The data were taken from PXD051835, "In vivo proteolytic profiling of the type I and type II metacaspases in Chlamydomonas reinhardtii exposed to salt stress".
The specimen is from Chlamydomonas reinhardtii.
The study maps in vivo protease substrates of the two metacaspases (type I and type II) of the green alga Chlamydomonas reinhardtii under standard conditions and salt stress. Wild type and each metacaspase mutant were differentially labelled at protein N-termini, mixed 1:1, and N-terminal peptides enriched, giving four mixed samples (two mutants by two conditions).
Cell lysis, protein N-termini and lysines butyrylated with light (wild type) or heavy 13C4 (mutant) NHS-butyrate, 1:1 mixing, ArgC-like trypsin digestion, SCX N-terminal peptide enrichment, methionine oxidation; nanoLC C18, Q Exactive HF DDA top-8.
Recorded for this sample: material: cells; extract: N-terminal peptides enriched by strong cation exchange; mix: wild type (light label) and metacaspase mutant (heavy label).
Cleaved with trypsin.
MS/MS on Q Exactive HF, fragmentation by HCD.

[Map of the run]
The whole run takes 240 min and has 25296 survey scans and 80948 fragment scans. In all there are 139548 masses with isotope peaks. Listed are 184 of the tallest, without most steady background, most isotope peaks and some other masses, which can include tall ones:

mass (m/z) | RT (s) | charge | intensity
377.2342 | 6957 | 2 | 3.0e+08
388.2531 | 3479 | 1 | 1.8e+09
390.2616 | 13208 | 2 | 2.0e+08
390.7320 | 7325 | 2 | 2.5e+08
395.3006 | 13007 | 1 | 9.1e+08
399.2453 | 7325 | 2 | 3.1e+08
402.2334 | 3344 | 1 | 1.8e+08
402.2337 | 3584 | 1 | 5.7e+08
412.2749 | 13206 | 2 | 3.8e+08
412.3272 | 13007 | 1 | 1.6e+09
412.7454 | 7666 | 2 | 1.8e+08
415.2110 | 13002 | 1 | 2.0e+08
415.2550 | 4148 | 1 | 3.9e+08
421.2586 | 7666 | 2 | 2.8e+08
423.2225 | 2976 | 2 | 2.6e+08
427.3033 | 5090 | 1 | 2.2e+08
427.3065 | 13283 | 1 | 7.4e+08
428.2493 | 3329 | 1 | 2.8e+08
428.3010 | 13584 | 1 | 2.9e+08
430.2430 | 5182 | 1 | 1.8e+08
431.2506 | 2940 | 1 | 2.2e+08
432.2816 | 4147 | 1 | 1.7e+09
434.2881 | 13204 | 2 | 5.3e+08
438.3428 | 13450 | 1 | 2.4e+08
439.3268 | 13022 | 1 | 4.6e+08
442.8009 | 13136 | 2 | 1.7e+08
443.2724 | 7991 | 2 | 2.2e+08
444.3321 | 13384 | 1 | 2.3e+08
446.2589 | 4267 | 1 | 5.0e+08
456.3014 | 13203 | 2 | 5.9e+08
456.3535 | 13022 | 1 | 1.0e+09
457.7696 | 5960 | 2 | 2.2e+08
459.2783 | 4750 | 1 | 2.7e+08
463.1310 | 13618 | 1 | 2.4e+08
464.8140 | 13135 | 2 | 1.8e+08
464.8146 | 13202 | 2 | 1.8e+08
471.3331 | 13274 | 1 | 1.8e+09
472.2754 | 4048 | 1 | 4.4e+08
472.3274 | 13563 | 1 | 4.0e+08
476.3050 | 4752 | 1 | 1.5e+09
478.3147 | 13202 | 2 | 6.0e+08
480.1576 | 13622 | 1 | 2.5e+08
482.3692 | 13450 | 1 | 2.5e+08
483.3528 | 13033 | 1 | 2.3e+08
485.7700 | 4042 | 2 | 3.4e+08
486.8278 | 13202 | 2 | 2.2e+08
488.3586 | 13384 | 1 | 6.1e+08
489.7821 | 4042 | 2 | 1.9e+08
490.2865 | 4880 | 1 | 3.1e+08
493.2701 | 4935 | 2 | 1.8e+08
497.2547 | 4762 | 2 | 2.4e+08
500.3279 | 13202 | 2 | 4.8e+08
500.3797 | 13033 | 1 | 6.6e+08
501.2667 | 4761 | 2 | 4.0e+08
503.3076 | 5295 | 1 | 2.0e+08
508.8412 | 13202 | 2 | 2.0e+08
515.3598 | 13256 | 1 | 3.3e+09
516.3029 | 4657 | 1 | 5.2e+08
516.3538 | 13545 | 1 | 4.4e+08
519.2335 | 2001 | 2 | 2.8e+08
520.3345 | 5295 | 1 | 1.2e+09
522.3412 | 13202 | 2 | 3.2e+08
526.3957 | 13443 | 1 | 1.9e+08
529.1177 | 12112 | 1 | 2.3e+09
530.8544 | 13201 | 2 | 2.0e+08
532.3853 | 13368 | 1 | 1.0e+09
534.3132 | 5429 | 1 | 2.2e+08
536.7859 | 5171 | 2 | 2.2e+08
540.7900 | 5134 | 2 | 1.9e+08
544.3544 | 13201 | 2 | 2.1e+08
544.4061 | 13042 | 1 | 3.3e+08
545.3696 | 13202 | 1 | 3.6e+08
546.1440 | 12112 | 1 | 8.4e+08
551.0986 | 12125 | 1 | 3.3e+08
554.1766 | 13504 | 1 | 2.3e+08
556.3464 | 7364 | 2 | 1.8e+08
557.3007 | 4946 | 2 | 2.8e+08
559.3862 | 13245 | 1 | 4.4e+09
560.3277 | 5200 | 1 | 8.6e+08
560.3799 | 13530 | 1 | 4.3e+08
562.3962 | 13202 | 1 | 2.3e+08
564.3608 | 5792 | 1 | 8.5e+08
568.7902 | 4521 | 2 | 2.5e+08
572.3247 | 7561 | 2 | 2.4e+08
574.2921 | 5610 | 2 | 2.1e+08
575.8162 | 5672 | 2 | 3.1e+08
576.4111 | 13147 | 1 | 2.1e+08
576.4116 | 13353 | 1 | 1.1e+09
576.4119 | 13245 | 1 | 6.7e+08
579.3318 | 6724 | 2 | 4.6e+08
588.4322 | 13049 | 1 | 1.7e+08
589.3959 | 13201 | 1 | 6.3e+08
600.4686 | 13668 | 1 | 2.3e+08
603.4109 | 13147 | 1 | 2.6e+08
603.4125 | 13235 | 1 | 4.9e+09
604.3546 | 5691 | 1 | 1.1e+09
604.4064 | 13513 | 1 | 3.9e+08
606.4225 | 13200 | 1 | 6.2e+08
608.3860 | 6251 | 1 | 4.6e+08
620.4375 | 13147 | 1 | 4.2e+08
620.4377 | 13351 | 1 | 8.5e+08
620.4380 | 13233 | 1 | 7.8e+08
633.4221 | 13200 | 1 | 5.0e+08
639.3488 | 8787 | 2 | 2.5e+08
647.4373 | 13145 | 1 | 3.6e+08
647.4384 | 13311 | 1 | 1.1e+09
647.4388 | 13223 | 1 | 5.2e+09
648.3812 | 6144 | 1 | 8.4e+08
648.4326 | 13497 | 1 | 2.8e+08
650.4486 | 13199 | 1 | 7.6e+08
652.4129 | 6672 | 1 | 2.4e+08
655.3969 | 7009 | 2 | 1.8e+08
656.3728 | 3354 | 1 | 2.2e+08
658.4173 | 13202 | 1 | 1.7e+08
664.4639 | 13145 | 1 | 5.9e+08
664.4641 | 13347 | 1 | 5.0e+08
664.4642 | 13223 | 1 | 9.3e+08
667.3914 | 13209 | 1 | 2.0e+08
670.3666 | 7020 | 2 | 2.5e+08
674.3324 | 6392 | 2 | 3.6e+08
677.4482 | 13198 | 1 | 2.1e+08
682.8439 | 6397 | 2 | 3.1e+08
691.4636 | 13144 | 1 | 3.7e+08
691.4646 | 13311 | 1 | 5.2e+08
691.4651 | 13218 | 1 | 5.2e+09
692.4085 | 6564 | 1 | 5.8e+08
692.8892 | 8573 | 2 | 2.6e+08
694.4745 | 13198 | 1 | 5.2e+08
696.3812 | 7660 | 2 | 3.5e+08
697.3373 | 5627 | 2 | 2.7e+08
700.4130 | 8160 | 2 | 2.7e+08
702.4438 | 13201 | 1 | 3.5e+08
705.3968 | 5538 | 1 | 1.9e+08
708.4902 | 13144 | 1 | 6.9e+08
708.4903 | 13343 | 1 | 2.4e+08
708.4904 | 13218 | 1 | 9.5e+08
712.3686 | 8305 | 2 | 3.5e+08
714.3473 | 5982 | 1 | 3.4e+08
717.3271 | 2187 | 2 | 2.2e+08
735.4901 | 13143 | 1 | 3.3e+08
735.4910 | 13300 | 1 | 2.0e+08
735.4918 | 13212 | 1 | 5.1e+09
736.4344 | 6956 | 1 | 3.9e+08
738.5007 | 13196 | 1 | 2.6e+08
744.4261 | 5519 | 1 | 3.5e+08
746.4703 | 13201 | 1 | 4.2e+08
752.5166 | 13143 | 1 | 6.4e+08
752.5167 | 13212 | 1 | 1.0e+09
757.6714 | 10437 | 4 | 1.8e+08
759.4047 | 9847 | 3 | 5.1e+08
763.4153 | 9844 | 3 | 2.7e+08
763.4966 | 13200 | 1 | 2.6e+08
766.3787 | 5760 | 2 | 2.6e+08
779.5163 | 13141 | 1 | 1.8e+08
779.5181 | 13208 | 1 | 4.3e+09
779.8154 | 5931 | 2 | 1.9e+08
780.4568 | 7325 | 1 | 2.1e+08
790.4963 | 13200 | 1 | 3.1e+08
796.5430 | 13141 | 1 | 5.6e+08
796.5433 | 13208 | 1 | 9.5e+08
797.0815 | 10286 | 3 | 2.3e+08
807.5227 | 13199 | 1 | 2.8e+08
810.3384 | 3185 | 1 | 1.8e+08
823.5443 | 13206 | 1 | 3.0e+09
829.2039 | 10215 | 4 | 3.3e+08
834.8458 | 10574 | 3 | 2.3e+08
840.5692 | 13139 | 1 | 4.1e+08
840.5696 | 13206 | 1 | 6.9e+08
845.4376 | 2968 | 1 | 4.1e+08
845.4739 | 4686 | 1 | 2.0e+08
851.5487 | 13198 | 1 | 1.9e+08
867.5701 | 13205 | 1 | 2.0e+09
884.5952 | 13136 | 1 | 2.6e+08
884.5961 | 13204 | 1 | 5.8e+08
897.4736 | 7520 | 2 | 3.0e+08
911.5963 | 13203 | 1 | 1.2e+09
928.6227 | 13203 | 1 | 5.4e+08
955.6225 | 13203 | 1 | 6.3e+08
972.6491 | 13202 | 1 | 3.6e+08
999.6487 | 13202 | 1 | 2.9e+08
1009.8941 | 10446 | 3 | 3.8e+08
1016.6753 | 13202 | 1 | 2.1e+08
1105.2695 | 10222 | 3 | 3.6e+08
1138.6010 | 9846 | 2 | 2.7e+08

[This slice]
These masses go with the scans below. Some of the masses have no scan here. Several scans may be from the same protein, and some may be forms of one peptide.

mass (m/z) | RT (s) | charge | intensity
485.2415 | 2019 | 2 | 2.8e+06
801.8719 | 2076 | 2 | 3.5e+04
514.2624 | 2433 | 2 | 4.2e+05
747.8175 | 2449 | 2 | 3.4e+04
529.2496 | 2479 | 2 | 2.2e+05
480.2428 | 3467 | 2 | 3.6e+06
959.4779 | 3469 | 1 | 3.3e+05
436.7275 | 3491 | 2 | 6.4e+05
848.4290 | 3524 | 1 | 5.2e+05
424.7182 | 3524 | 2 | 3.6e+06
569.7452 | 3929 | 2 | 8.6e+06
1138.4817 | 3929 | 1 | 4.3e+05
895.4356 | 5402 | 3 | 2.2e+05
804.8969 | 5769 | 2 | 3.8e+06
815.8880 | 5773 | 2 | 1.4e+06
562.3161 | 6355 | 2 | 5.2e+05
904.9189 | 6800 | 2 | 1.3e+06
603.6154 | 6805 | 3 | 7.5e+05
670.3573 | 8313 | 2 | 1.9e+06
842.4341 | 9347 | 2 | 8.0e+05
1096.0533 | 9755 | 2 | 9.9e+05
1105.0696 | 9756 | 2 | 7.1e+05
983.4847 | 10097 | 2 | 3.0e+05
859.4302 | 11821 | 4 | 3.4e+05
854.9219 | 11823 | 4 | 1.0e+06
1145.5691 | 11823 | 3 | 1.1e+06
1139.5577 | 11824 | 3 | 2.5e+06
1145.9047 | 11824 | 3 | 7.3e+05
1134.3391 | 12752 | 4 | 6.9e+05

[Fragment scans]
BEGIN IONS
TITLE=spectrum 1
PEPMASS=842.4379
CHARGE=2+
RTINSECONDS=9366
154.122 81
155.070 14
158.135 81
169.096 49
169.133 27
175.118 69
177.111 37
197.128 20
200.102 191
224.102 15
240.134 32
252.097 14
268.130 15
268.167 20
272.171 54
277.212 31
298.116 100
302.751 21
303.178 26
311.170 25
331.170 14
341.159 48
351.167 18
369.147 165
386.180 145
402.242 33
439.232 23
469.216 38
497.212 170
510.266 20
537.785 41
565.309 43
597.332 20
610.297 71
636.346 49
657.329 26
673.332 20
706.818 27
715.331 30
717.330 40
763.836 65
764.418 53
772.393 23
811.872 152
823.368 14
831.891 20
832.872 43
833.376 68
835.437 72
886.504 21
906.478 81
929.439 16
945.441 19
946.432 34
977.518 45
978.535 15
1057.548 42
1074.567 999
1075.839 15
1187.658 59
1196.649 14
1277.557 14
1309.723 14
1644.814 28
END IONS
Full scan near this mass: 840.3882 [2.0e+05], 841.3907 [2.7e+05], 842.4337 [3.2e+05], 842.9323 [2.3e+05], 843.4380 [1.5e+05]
Assigned peaks:
y1: 175.118
y2: 303.178
y3: 402.242
y4: 565.309
y5: 636.346
y7: 835.437
y8: 906.478
y9: 977.518
y10: 1074.567
y10^2: 537.785
y11: 1187.658
b2: 298.116
b4: 497.212
b5: 610.297
y10-NH3: 1057.548
a3: 341.159
a4: 469.216
internal-PA: 169.096
internal-AQ: 200.102
internal-PAA: 240.134
internal-PAAA: 311.170
internal-WAQ: 386.180
internal-PAAAQ: 439.232
internal-PAAAQA: 510.266
Proposed peptides: {"[Gln->pyro-Glu]-QWAQLPAAAQAYVQR": "confident, 99%"}

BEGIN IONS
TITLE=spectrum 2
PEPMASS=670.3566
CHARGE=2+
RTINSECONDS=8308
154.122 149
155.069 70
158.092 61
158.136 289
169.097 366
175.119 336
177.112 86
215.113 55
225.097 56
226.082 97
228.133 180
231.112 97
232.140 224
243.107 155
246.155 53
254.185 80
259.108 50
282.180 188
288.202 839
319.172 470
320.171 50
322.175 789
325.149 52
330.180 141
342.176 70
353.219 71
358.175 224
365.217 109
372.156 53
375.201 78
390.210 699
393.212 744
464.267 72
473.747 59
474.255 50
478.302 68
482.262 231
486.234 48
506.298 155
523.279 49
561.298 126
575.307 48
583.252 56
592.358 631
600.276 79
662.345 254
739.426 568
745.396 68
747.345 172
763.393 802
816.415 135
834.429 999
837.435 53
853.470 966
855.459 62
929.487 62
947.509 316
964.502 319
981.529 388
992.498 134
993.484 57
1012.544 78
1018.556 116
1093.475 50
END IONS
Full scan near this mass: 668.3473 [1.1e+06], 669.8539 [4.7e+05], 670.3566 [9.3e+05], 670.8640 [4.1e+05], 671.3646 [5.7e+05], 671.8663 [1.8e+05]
Assigned peaks:
y1: 175.119
y2: 288.202
y5: 561.298
y6: 662.345
y7: 763.393
y8: 834.429
y9: 947.509
y10: 1018.556
b3: 322.175
b4: 393.212
b5: 506.298
y1-NH3: 158.092
y8-H2O: 816.415
b4-H2O: 375.201
a4: 365.217
a5: 478.302
internal-PA: 169.097
internal-LPA: 282.180
internal-PALA: 353.219
Proposed peptides: {"[Gln->pyro-Glu]-QLPALATTSADIR": "fairly confident, 90%"}

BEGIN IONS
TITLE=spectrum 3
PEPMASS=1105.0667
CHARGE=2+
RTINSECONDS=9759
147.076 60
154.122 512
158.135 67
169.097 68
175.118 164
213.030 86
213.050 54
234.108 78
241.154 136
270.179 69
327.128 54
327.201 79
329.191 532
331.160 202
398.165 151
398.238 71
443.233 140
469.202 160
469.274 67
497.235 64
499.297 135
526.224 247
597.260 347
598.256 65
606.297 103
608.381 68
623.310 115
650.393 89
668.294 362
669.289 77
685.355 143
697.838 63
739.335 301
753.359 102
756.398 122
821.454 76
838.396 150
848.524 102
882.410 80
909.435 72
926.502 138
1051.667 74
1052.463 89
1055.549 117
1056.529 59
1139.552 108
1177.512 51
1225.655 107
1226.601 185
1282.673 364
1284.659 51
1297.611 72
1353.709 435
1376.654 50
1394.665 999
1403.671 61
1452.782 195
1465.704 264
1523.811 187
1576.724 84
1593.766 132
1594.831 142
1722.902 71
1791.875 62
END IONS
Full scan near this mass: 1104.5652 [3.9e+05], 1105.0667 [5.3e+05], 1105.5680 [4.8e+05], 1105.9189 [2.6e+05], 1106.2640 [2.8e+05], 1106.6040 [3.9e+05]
Assigned peaks:
y1: 175.118
y3: 329.191
y5: 499.297
y7: 685.355
y8: 756.398
y10: 926.502
y11: 1055.549
y13: 1225.655
y14: 1282.673
y15: 1353.709
y16: 1452.782
y17: 1523.811
y18: 1594.831
y20: 1722.902
b4-H2O: 327.128
b5-H2O: 398.165
b6-H2O: 469.202
b7-H2O: 526.224
b8-H2O: 597.260
b9-H2O: 668.294
b9-NH3: 669.289
b10-H2O: 739.335
b11-H2O: 838.396
b12-H2O: 909.435
Proposed peptides: {"Q[Deamidated]ASGAAGAAAVAGGLEGLAGEGLPGR": "fairly confident, 85%"}

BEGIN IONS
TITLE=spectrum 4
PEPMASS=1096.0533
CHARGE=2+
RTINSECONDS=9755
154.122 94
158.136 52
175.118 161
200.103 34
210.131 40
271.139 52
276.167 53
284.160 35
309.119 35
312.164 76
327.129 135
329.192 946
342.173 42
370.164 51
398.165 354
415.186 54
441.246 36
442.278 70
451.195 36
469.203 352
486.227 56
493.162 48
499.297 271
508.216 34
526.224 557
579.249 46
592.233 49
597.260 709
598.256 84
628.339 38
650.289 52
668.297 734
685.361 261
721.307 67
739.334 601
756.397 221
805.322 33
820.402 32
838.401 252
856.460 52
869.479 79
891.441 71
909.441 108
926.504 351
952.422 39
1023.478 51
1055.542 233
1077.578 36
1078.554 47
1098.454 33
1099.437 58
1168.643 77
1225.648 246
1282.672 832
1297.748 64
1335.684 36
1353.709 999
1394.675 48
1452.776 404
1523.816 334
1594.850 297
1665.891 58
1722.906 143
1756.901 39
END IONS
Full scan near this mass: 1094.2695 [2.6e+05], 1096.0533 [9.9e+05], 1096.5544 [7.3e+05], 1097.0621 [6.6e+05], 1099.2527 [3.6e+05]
Relative to scan 3, this peptide measures about 18.03 Da lighter. Recurring here: that scan's y11, y13, y14, y15, y16, y17, y18 and y20.
Assigned peaks:
y1: 175.118
y3: 329.192
y4: 442.278
y5: 499.297
y6: 628.339
y7: 685.361
y8: 756.397
y9: 869.479
y10: 926.504
y11: 1055.542
y13: 1225.648
y14: 1282.672
y15: 1353.709
y16: 1452.776
y17: 1523.816
y18: 1594.850
y19: 1665.891
y20: 1722.906
b4: 327.129
b5: 398.165
b6: 469.203
b7: 526.224
b8: 597.260
b9: 668.297
b10: 739.334
b11: 838.401
b12: 909.441
b14: 1023.478
y3-NH3: 312.164
b4-H2O: 309.119
b6-H2O: 451.195
b7-H2O: 508.216
b8-H2O: 579.249
b9-H2O: 650.289
internal-GAA: 200.103
internal-AAGA: 271.139
Proposed peptides: {"[Gln->pyro-Glu]-QASGAAGAAAVAGGLEGLAGEGLPGR": "confident, 99%"}

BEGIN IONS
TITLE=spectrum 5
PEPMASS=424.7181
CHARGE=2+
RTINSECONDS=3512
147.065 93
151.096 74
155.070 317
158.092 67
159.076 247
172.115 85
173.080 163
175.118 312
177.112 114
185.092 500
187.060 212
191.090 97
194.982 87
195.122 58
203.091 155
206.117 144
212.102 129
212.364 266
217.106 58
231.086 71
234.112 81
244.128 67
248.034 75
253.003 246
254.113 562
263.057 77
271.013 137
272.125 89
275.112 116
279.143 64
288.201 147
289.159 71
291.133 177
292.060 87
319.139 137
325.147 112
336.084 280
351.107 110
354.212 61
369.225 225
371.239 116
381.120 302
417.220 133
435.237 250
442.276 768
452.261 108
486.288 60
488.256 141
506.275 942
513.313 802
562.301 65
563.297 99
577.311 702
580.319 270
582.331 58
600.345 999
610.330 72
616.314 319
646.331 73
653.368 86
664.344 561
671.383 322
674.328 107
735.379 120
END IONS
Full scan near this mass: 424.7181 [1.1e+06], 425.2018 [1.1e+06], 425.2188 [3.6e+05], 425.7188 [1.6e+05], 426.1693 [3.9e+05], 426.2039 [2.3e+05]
Assigned peaks:
y1: 175.118
y2: 288.201
y3: 435.237
y4: 506.275
y5: 577.311
y5^2: 289.159
y6: 664.344
y7: 735.379
b2: 185.092
b3: 272.125
y1-NH3: 158.092
y3-CH4SO: 371.239
y4-CH4SO: 442.276
y5-CH4SO: 513.313
y6-CH4SO: 600.345
y6-H2O: 646.331
y7-CH4SO: 671.383
b3-H2O: 254.113
b4-H2O: 325.147
a3: 244.128
Proposed peptides: {"[Acetyl]-AASAAM[Oxidation]LR": "confident, 99%"}

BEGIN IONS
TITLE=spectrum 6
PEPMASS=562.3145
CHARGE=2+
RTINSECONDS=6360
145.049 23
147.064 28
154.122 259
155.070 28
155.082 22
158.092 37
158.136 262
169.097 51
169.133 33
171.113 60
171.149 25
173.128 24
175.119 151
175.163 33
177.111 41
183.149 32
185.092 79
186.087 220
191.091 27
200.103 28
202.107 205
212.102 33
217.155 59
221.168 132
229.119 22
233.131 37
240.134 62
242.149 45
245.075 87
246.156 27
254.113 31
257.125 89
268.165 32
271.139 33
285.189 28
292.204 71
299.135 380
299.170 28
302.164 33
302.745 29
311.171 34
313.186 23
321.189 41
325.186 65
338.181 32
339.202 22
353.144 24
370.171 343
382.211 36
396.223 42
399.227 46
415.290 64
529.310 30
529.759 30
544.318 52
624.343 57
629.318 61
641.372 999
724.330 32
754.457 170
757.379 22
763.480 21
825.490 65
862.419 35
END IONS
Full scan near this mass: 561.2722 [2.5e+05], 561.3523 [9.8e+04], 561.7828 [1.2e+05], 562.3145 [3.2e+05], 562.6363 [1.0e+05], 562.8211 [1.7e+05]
Assigned peaks:
y1: 175.119
y2: 246.156
y5: 544.318
y6: 641.372
y6^2: 321.189
y7: 754.457
y8: 825.490
b2: 185.092
b3: 299.135
b4: 370.171
y1-NH3: 158.092
y6-NH3: 624.343
b4-NH3: 353.144
a3: 271.139
internal-PG: 155.082
internal-GL: 171.113
internal-AN: 186.087
internal-QA: 200.103
internal-LQ: 242.149
internal-ANA: 257.125
internal-LPG: 268.165
internal-NAL: 299.170
internal-LQA: 313.186
internal-ALPG: 339.202
internal-NALP: 396.223
Proposed peptides: {"[Acetyl]-AANALPGLQAR": "confident, 99%"}

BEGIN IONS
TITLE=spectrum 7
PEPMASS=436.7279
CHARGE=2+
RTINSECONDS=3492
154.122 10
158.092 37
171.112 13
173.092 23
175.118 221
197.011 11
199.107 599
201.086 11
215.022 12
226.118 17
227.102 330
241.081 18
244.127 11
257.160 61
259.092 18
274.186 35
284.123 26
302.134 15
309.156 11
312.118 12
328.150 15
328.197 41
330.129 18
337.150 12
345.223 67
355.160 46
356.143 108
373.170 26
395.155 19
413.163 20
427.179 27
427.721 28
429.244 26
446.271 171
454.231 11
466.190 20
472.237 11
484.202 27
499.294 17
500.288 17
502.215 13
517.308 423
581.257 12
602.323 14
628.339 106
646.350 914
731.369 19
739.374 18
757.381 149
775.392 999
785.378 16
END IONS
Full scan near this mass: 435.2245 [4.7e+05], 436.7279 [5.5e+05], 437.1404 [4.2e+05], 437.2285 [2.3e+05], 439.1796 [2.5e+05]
Assigned peaks:
y1: 175.118
y2: 274.186
y3: 345.223
y4: 446.271
y5: 517.308
y6: 646.350
y7: 775.392
b2: 227.102
b3: 356.143
b4: 427.179
y1-NH3: 158.092
y2-NH3: 257.160
y3-NH3: 328.197
y4-NH3: 429.244
y5-H2O: 499.294
y6-H2O: 628.339
y7-H2O: 757.381
b6-H2O: 581.257
a2: 199.107
a3: 328.150
precursor-H2O^2: 427.721
internal-AV: 171.112
internal-AT: 173.092
internal-EA: 201.086
internal-ATA-H2O: 226.118
internal-EE-H2O: 241.081
internal-ATA: 244.127
internal-EE: 259.092
internal-EAT-H2O: 284.123
internal-EAT: 302.134
internal-EEA-H2O: 312.118
internal-EEA: 330.129
internal-EATA: 373.170
Proposed peptides: {"PEEATAVR": "confident, 99%"}

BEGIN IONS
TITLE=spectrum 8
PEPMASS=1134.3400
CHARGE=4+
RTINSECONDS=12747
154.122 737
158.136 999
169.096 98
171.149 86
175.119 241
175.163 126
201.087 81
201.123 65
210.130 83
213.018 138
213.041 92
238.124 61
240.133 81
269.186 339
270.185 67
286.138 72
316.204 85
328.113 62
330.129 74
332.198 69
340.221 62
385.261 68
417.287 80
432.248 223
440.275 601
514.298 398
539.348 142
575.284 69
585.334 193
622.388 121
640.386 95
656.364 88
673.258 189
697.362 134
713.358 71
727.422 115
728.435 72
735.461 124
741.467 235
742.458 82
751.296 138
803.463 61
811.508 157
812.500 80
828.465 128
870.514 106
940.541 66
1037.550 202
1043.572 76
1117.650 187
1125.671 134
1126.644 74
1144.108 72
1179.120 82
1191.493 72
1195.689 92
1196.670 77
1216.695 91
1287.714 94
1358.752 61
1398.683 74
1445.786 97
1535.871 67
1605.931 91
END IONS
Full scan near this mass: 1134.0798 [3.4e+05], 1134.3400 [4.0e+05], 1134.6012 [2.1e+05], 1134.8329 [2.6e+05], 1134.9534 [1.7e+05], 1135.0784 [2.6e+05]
Assigned peaks: nothing assigned
Proposed peptides: no peptide assigned

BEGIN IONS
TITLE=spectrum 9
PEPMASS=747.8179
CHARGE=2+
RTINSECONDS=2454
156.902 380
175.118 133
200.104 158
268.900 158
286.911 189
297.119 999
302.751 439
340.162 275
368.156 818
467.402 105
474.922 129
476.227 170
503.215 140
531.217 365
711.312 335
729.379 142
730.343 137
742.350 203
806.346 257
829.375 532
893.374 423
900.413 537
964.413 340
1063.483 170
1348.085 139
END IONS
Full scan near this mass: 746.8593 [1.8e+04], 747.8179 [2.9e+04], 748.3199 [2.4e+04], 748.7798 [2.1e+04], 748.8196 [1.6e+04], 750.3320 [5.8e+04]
Assigned peaks:
y1: 175.118
y4: 476.227
y8: 806.346
y9: 893.374
y10: 964.413
b3: 297.119
b4: 368.156
b5: 531.217
y8-CH4SO: 742.350
y9-CH4SO: 829.375
y10-CH4SO: 900.413
y11-CH4SO: 1063.483
a4: 340.162
Proposed peptides: {"[Gln->pyro-Glu]-QQGAYASGGSEGPM[Oxidation]R": "confident, 99%"}

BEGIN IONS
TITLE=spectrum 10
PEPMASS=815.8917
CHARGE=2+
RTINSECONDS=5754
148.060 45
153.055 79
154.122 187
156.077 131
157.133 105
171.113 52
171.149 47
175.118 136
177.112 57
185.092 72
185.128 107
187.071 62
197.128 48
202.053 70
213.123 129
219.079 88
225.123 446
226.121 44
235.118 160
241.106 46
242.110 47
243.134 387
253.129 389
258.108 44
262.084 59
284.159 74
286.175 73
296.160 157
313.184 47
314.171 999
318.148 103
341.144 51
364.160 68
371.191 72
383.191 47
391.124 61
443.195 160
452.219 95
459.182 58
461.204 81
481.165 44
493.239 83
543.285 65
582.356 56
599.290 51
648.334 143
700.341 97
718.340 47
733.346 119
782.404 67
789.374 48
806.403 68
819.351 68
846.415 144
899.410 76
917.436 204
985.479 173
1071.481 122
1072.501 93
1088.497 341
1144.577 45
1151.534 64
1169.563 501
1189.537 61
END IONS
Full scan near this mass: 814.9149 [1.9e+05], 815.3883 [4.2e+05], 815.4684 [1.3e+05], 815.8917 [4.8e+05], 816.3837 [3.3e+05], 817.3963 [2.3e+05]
Assigned peaks:
y4: 481.165
y7: 819.351
y10: 1088.497
y11: 1189.537
b2: 185.128
b4: 371.191
y10-NH3: 1071.481
a2: 157.133
Proposed peptides: {"AIADATPTAPQLPDNN plus a sodium ion in place of a proton (+21.982 Da), site not determined": "tentative, 40%"}

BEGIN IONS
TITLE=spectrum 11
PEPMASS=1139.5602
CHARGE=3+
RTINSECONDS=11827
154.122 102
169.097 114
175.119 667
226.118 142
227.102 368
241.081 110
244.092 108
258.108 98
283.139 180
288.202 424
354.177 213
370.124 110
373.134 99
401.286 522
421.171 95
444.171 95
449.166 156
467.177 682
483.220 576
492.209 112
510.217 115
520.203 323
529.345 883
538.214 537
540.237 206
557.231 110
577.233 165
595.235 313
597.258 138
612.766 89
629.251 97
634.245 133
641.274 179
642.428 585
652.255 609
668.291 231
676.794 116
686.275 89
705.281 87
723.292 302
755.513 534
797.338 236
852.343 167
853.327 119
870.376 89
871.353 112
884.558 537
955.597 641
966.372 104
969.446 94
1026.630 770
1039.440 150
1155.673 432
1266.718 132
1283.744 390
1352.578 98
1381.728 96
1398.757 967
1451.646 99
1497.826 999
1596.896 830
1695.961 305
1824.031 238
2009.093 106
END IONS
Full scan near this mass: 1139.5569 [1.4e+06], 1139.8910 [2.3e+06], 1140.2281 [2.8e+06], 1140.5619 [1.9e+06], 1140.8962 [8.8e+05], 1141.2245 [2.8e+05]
Assigned peaks:
y1: 175.119
y2: 288.202
y3: 401.286
y4: 529.345
y5: 642.428
y6: 755.513
y7: 884.558
y8: 955.597
y9: 1026.630
y10: 1155.673
y12: 1398.757
y13: 1497.826
y14: 1596.896
y15: 1695.961
y17: 1824.031
y20: 2009.093
b2: 241.081
b3: 370.124
b4: 467.177
b5: 538.214
b6: 595.235
b7: 652.255
b8: 723.292
b9: 852.343
b11: 966.372
y12-NH3: 1381.728
b4-H2O: 449.166
b5-H2O: 520.203
b7-H2O: 634.245
b8-H2O: 705.281
a5: 510.217
internal-PA: 169.097
internal-PAG: 226.118
internal-EP: 227.102
internal-DQ: 244.092
internal-QE: 258.108
internal-PAGG: 283.139
internal-PAGGA: 354.177
internal-DQE: 373.134
internal-DQEA: 444.171
internal-PAGGAE: 483.220
Proposed peptides: {"[Gln->pyro-Glu]-QEEPAGGAEGGAEGGQGGAGAVVVDQEAAELLQLLR": "confident, 99%"}

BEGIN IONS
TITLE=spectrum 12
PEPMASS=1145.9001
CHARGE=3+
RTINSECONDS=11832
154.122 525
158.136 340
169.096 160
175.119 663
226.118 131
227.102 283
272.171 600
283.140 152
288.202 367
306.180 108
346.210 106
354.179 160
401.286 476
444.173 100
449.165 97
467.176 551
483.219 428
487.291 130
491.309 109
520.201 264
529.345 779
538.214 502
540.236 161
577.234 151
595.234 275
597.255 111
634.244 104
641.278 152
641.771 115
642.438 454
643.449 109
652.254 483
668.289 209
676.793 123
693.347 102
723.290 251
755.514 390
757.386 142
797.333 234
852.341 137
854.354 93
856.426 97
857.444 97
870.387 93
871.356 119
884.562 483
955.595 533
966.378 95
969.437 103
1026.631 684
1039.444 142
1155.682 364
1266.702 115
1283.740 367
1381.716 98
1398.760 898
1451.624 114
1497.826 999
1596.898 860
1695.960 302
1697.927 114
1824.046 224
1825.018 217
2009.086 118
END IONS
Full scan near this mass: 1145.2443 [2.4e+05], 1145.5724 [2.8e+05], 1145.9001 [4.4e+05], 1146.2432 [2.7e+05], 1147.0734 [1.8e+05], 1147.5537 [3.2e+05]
Assigned peaks:
y1: 175.119
y2: 288.202
y3: 401.286
y4: 529.345
y5: 642.438
y6: 755.514
y7: 884.562
y8: 955.595
y9: 1026.631
y10: 1155.682
y11: 1283.740
y12: 1398.760
y13: 1497.826
y14: 1596.898
y15: 1695.960
y17: 1824.046
y20: 2009.086
y11-NH3: 1266.702
y12-NH3: 1381.716
b4-NH3: 467.176
b5-NH3: 538.214
b6-NH3: 595.234
b7-NH3: 652.254
b8-NH3: 723.290
b9-NH3: 852.341
b11-NH3: 966.378
internal-PA: 169.096
internal-PAG: 226.118
internal-EP: 227.102
internal-PAGG: 283.140
internal-PAGGA: 354.179
internal-DQEA: 444.173
internal-PAGGAE: 483.219
Proposed peptides: {"QEEPAGGAEGGAEGGQGGAGAVVVDQEAAELLQLLR with an M+2 precursor": "fairly confident, 85%"}

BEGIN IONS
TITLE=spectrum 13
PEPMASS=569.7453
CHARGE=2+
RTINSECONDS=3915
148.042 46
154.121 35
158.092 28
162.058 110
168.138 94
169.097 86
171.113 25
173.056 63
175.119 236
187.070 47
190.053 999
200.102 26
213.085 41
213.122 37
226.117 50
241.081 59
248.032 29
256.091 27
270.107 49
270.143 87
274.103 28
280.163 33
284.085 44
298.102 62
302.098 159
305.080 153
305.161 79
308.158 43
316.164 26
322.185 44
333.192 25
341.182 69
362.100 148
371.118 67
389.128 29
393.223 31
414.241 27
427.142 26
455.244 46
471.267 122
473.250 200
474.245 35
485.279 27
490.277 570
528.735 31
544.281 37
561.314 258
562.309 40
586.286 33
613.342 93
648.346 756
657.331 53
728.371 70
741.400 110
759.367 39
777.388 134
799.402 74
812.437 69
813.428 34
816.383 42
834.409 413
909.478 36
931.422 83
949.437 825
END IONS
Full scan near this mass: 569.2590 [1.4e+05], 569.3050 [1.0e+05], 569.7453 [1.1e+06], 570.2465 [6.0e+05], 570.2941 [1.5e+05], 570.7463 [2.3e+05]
Assigned peaks:
y1: 175.119
y2: 322.185
y3: 393.223
y4: 490.277
y5: 561.314
y6: 648.346
y7: 777.388
y8: 834.409
y9: 949.437
b1: 190.053
b2: 305.080
b3: 362.100
y1-NH3: 158.092
y2-NH3: 305.161
y4-NH3: 473.250
y6-NH3^2: 316.164
y9-H2O: 931.422
b2-CH4SO: 241.081
b3-CH4SO: 298.102
b4-CH4SO: 427.142
a1: 162.058
internal-AP: 169.097
internal-DG: 173.056
internal-GE: 187.070
internal-GES-H2O: 256.091
internal-GES: 274.103
internal-DGE-H2O: 284.085
internal-DGE: 302.098
internal-DGES: 389.128
Proposed peptides: {"[Acetyl]-M[Oxidation]DGESAPAFR": "confident, 99%"}

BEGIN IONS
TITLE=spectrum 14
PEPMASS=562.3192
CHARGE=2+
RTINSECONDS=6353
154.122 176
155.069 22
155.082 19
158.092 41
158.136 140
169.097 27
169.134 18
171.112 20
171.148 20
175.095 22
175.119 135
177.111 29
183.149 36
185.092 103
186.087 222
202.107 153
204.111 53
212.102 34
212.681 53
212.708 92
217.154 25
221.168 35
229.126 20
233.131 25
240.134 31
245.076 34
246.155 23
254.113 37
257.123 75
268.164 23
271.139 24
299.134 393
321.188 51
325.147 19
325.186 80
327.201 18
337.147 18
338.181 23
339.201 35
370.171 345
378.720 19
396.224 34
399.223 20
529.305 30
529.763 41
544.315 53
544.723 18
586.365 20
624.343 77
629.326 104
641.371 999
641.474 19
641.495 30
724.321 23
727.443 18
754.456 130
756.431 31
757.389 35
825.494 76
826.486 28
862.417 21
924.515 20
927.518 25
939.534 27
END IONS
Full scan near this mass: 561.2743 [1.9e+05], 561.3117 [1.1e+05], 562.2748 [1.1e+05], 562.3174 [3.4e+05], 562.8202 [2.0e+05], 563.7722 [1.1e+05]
The same precursor as scan 6 and at about the same time. Recurring here: scan 6's b4, y1, y2, y5, y6, y6^2, y7 and y8.
Assigned peaks:
y1: 175.119
y2: 246.155
y5: 544.315
y6: 641.371
y6^2: 321.188
y7: 754.456
y8: 825.494
y9: 939.534
b2: 185.092
b3: 299.134
b4: 370.171
y1-NH3: 158.092
y2-NH3: 229.126
y6-NH3: 624.343
a3: 271.139
internal-PG: 155.082
internal-GL: 171.112
internal-AN: 186.087
internal-ANA: 257.123
internal-LPG: 268.164
internal-ALPG: 339.201
internal-NALP: 396.224
Proposed peptides: {"[Acetyl]-AANALPGLQAR": "confident, 99%"}

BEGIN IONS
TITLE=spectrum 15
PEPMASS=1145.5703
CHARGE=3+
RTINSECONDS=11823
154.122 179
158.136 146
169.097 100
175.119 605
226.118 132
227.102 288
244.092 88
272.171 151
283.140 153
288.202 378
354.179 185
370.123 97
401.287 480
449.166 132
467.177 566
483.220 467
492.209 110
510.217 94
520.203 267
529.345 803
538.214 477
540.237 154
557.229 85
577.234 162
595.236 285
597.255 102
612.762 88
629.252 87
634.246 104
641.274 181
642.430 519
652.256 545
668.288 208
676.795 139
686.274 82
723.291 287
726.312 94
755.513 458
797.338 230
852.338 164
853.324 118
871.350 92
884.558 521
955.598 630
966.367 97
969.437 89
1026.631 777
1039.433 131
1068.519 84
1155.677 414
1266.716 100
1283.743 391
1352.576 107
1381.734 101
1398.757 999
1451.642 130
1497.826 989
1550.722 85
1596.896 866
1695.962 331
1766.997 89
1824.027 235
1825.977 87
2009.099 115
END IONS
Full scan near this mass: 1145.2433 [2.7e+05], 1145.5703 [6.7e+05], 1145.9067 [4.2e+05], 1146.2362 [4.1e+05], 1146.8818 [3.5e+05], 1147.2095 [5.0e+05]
Assigned peaks:
y1: 175.119
y2: 288.202
y3: 401.287
y4: 529.345
y5: 642.430
y6: 755.513
y7: 884.558
y8: 955.598
y9: 1026.631
y10: 1155.677
y12: 1398.757
y13: 1497.826
y14: 1596.896
y15: 1695.962
y16: 1766.997
y17: 1824.027
y20: 2009.099
y12-NH3: 1381.734
b3-NH3: 370.123
b4-NH3: 467.177
b5-NH3: 538.214
b6-NH3: 595.236
b7-NH3: 652.256
b8-NH3: 723.291
b9-NH3: 852.338
internal-PA: 169.097
internal-PAG: 226.118
internal-EP: 227.102
internal-DQ: 244.092
internal-PAGG: 283.140
internal-PAGGA: 354.179
internal-PAGGAE: 483.220
Proposed peptides: {"QEEPAGGAEGGAEGGQGGAGAVVVDQEAAELLQLLR with an M+1 precursor": "fairly confident, 95%"}

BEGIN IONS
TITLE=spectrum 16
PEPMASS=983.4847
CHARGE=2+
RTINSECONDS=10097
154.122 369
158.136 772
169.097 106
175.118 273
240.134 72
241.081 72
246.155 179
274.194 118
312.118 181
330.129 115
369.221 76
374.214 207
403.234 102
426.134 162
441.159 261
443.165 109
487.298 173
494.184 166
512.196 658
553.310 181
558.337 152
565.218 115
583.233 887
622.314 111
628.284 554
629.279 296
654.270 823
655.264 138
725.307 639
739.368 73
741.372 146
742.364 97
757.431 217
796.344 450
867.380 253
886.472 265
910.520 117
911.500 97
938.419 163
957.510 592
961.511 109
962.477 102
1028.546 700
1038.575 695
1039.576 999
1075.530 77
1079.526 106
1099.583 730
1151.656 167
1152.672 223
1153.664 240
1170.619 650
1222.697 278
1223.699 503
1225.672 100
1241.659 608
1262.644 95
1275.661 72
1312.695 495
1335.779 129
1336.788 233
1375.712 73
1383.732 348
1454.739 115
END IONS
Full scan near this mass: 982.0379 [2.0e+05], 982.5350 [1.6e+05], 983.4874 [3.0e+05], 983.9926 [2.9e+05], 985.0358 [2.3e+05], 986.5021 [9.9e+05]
Assigned peaks:
y1: 175.118
y2: 246.155
y3: 374.214
y4: 487.298
y5: 558.337
y7: 757.431
y8: 886.472
y9: 957.510
y10: 1028.546
y11: 1099.583
y12: 1170.619
y13: 1241.659
y14: 1312.695
y15: 1383.732
b3: 312.118
b4: 441.159
b5: 512.196
b6: 583.233
b7: 654.270
b8: 725.307
b9: 796.344
b10: 867.380
b11: 938.419
b5-H2O: 494.184
b6-H2O: 565.218
internal-AEE: 330.129
Proposed peptides: {"[Gln->pyro-Glu]-QAEEAAAAAAAAAEQAALQAR": "confident, 99%"}

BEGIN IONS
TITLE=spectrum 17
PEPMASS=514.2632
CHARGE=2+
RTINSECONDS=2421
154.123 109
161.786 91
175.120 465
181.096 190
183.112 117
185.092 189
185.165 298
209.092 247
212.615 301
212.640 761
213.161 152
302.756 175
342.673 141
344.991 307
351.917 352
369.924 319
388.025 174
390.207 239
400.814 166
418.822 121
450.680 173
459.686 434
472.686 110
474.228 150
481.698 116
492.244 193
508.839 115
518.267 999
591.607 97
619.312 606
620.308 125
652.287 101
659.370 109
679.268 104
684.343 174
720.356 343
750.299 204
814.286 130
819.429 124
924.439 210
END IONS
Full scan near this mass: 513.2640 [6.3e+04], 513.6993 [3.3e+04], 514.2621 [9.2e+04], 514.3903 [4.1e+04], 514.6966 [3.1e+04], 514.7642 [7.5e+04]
Assigned peaks:
y1: 175.120
y4: 390.207
y6: 518.267
y7: 619.312
y8: 720.356
y9: 819.429
b2: 209.092
b5-H2O: 492.244
b7-H2O: 620.308
a2: 181.096
Proposed peptides: {"[Gln->pyro-Glu]-QPVTTGAGASR": "confident, 99%"}

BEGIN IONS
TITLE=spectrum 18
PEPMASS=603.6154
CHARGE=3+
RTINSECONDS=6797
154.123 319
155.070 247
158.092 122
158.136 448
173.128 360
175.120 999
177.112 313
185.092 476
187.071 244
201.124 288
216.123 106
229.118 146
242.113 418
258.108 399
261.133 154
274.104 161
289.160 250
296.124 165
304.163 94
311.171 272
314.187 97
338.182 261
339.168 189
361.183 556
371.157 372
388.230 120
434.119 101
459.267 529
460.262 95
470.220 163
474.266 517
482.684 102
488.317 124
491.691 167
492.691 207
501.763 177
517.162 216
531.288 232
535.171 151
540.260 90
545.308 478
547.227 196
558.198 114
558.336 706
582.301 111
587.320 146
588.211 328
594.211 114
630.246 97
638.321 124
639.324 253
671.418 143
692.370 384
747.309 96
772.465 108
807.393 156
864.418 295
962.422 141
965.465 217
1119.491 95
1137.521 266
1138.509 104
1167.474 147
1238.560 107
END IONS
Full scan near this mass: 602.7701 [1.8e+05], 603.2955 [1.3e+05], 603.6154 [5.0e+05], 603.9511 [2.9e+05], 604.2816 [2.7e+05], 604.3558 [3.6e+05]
Assigned peaks:
y1: 175.120
y2: 304.163
y3: 361.183
y4: 474.266
y5: 545.308
y6: 692.370
y7: 807.393
y8: 864.418
y9: 965.465
y11: 1137.521
y12: 1238.560
b2: 185.092
b3: 242.113
b4: 371.157
b5: 470.220
y1-NH3: 158.092
y6-NH3^2: 338.182
y11-H2O: 1119.491
internal-AGE: 258.108
internal-TGD: 274.104
Proposed peptides: {"[Acetyl]-AAGEVTTGDTGDFAIGER": "confident, 99%"}

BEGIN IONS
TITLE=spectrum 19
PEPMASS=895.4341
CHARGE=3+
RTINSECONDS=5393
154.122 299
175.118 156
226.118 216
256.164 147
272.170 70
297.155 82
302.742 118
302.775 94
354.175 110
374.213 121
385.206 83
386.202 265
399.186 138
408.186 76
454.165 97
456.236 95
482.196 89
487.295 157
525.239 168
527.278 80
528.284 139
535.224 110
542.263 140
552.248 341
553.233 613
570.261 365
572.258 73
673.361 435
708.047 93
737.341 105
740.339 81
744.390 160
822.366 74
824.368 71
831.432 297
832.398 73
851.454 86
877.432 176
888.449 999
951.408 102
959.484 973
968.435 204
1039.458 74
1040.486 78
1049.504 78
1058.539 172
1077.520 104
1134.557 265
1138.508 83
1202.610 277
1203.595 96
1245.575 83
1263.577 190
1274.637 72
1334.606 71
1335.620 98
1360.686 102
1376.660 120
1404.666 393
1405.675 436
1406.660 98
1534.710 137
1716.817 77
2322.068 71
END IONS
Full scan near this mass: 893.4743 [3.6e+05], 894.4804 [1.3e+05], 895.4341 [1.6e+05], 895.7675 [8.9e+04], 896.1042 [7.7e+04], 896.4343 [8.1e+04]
Assigned peaks:
y1: 175.118
y3: 374.213
y4: 487.295
y6: 673.361
y7: 744.390
y8: 831.432
y9: 888.449
y10: 959.484
y11: 1058.539
y13: 1202.610
y15: 1360.686
y19: 1716.817
b8: 570.261
b12: 968.435
y23-NH3^2: 1049.504
b7-NH3: 454.165
b8-H2O: 552.248
b8-NH3: 553.233
b11-NH3: 822.366
b12-NH3: 951.408
a8: 542.263
internal-PATE: 399.186
Proposed peptides: {"AGGNGGGVPATEPSTASAGSVAGSAGELQAR": "fairly confident, 90%"}

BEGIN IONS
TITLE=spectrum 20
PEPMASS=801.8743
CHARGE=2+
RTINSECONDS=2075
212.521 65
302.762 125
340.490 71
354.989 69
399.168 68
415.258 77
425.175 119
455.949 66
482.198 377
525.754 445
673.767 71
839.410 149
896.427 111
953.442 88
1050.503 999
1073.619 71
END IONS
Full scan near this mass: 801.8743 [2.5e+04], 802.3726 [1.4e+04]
Assigned peaks:
y10: 839.410
y11: 896.427
y12: 953.442
y13: 1050.503
y13^2: 525.754
b4: 425.175
b5: 482.198
Proposed peptides: {"[Gln->pyro-Glu]-QQQGGAPGGPGGGGGPNAR": "fairly confident, 90%"}

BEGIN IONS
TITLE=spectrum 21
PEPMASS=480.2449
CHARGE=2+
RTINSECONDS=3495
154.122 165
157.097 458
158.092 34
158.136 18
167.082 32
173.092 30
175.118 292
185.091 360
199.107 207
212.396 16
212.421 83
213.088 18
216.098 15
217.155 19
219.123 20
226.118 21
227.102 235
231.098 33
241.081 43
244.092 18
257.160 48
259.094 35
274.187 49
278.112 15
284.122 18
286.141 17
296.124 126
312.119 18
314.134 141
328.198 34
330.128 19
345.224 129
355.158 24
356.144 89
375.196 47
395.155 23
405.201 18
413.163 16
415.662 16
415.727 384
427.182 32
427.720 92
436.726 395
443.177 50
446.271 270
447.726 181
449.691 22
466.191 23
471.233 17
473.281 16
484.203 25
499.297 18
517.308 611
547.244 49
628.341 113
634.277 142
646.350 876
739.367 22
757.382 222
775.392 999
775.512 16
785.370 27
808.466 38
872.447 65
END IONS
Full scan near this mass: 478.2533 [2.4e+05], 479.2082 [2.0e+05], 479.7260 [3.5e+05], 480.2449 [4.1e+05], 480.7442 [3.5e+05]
Compared with scan 7, this peptide measures about 87.03 Da heavier. Shared peaks include that scan's y1, y2, y3, y4, y5, y6 and y7. Moved by the same mass: that scan's b2 to 314.134 (b3 here), b3 to 443.177 (b4 here).
Assigned peaks:
y1: 175.118
y2: 274.187
y3: 345.224
y4: 446.271
y5: 517.308
y6: 646.350
y7: 775.392
y8: 872.447
y8^2: 436.726
b2: 185.091
b3: 314.134
b4: 443.177
b8: 785.370
y1-NH3: 158.092
y2-NH3: 257.160
y3-NH3: 328.198
y5-H2O: 499.297
y6-H2O: 628.341
y7-H2O: 757.382
y8-H2O^2: 427.720
b2-H2O: 167.082
b3-H2O: 296.124
a2: 157.097
a3: 286.141
precursor-H2O^2: 471.233
internal-AT: 173.092
internal-PE-CO: 199.107
internal-PE: 227.102
internal-EE-CO: 231.098
internal-EE-H2O: 241.081
internal-EE: 259.094
internal-EEA-H2O: 312.119
internal-EEA: 330.128
internal-PEE: 356.144
internal-PEEA: 427.182
Proposed peptides: {"SPEEATAVR": "confident, 99%"}

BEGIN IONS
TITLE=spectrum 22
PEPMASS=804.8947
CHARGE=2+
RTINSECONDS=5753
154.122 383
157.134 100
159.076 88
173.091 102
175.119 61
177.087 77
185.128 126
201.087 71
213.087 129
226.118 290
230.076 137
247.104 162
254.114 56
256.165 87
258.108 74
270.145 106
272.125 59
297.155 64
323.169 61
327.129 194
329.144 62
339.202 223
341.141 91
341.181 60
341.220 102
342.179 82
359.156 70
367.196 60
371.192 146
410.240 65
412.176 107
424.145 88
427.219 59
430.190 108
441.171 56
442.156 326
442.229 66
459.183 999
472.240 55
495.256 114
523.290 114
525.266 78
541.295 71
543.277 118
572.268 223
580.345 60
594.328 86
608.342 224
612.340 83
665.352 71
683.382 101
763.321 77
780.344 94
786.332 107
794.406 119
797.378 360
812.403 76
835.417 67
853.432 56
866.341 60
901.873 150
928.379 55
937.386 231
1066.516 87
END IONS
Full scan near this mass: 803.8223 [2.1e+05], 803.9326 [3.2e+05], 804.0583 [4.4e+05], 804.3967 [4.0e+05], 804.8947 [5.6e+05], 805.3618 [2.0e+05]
Assigned peaks:
y2: 247.104
y4: 459.183
y5: 572.268
y7: 797.378
y10: 1066.516
b2: 185.128
b3: 256.165
b4: 371.192
b5: 442.229
b6: 543.277
y2-NH3: 230.076
y4-H2O: 441.171
y4-NH3: 442.156
y7-NH3: 780.344
b6-H2O: 525.266
b9-H2O: 794.406
a2: 157.134
internal-AT: 173.091
internal-PD: 213.087
internal-PQ: 226.118
internal-ADA: 258.108
internal-ATP: 270.145
internal-APQ: 297.155
internal-PDN: 327.129
internal-PQL: 339.202
internal-ADAT: 359.156
internal-PTAP: 367.196
internal-APQL: 410.240
internal-PTAPQ: 495.256
internal-PTAPQL: 608.342
Proposed peptides: {"AIADATPTAPQLPDNN": "confident, 99%"}

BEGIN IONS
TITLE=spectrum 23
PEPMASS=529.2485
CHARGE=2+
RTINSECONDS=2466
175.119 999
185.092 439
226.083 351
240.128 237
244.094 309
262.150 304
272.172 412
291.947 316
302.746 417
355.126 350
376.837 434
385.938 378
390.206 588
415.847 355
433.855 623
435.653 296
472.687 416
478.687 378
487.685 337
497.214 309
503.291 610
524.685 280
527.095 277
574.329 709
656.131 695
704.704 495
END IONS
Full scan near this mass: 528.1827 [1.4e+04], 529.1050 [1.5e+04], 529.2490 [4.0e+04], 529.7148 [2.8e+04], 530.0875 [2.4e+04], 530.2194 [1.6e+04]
Assigned peaks:
y1: 175.119
y2: 262.150
y3: 390.206
y4: 503.291
y5: 574.329
b3: 355.126
Proposed peptides: {"[Gln->pyro-Glu]-QENEALQSR": "confident, 99%"}

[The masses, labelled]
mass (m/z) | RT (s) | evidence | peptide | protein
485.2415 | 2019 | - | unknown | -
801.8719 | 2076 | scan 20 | [Gln->pyro-Glu]-QQQGGAPGGPGGGGGPNAR | Zinc finger PHD-type domain-containing protein (A0A2K3DDP7)
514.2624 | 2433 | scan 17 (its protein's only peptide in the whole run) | [Gln->pyro-Glu]-QPVTTGAGASR | PHD-type domain-containing protein (A0A2K3E1L1) (rests on one peptide)
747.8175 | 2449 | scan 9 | [Gln->pyro-Glu]-QQGAYASGGSEGPM[Oxidation]R | Zinc finger PHD-type domain-containing protein (A0A2K3DDP7)
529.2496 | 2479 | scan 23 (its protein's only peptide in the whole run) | [Gln->pyro-Glu]-QENEALQSR | Uncharacterized protein (A0A2K3D6F9) (rests on one peptide)
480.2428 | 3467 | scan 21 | SPEEATAVR | Protein kinase domain-containing protein (A0A2K3DBM5)
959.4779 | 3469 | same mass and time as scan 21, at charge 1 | SPEEATAVR | Protein kinase domain-containing protein (A0A2K3DBM5)
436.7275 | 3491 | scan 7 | PEEATAVR | Protein kinase domain-containing protein (A0A2K3DBM5)
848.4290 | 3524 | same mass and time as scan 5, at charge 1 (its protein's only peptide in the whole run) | [Acetyl]-AASAAM[Oxidation]LR | Uncharacterized protein (A8JHW4) (rests on one peptide)
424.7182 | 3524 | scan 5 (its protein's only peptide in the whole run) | [Acetyl]-AASAAM[Oxidation]LR | Uncharacterized protein (A8JHW4) (rests on one peptide)
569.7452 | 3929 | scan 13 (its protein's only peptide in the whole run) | [Acetyl]-M[Oxidation]DGESAPAFR | protein-histidine N-methyltransferase (A0A2K3DHU7) (rests on one peptide)
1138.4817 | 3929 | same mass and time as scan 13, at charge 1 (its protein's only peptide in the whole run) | [Acetyl]-M[Oxidation]DGESAPAFR | protein-histidine N-methyltransferase (A0A2K3DHU7) (rests on one peptide)
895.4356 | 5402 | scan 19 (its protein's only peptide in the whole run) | AGGNGGGVPATEPSTASAGSVAGSAGELQAR | CFAP70 (rests on one peptide)
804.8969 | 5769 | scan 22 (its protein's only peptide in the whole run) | AIADATPTAPQLPDNN | Uncharacterized protein (A0A2K3D747) (rests on one peptide)
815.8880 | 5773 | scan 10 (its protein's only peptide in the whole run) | AIADATPTAPQLPDNN and a sodium ion in place of a proton (+21.982 Da), position not fixed by the fragments (only a guess) | Uncharacterized protein (A0A2K3D747), if the peptide is right (rests on one peptide)
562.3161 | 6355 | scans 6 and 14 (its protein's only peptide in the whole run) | [Acetyl]-AANALPGLQAR | Uncharacterized protein (A0A2K3DZ38) (rests on one peptide)
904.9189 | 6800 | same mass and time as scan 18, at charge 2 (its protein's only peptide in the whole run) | [Acetyl]-AAGEVTTGDTGDFAIGER | Uncharacterized protein (A0A2K3CSH9) (rests on one peptide)
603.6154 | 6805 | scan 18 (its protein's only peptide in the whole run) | [Acetyl]-AAGEVTTGDTGDFAIGER | Uncharacterized protein (A0A2K3CSH9) (rests on one peptide)
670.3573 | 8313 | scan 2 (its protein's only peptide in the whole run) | [Gln->pyro-Glu]-QLPALATTSADIR | Uncharacterized protein (A0A2K3DME3) (rests on one peptide)
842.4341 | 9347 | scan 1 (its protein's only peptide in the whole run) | [Gln->pyro-Glu]-QWAQLPAAAQAYVQR | PURA (rests on one peptide)
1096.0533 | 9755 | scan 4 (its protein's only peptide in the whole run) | [Gln->pyro-Glu]-QASGAAGAAAVAGGLEGLAGEGLPGR | Uncharacterized protein (A0A2K3E2U2) (rests on one peptide)
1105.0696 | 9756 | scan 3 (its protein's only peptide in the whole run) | Q[Deamidated]ASGAAGAAAVAGGLEGLAGEGLPGR | Uncharacterized protein (A0A2K3E2U2) (rests on one peptide)
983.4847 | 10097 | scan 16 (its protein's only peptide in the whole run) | [Gln->pyro-Glu]-QAEEAAAAAAAAAEQAALQAR | UBX domain-containing protein (A0A2K3DXL7) (rests on one peptide)
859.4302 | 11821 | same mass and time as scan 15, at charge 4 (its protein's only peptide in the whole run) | QEEPAGGAEGGAEGGQGGAGAVVVDQEAAELLQLLR with an M+1 precursor | DUF7880 domain-containing protein (A8IS75) (rests on one peptide)
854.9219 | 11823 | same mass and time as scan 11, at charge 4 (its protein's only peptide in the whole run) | [Gln->pyro-Glu]-QEEPAGGAEGGAEGGQGGAGAVVVDQEAAELLQLLR | DUF7880 domain-containing protein (A8IS75) (rests on one peptide)
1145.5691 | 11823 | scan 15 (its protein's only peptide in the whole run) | QEEPAGGAEGGAEGGQGGAGAVVVDQEAAELLQLLR with an M+1 precursor | DUF7880 domain-containing protein (A8IS75) (rests on one peptide)
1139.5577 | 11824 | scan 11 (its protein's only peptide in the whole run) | [Gln->pyro-Glu]-QEEPAGGAEGGAEGGQGGAGAVVVDQEAAELLQLLR | DUF7880 domain-containing protein (A8IS75) (rests on one peptide)
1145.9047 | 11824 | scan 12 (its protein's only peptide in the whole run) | QEEPAGGAEGGAEGGQGGAGAVVVDQEAAELLQLLR with an M+2 precursor | DUF7880 domain-containing protein (A8IS75) (rests on one peptide)
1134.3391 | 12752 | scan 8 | unknown | -

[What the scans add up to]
- Scans 7 and 21: 2 peptides of Protein kinase domain-containing protein (CHLRE_10g457700v5, A0A2K3DBM5). These scans cover residues 3-11 of its 370 residues.
- Scans 9 and 20: 2 peptides of Zinc finger PHD-type domain-containing protein (CHLRE_09g388600v5, A0A2K3DDP7). These scans cover residues 3747-3761 and 3853-3871 of its 4324 residues.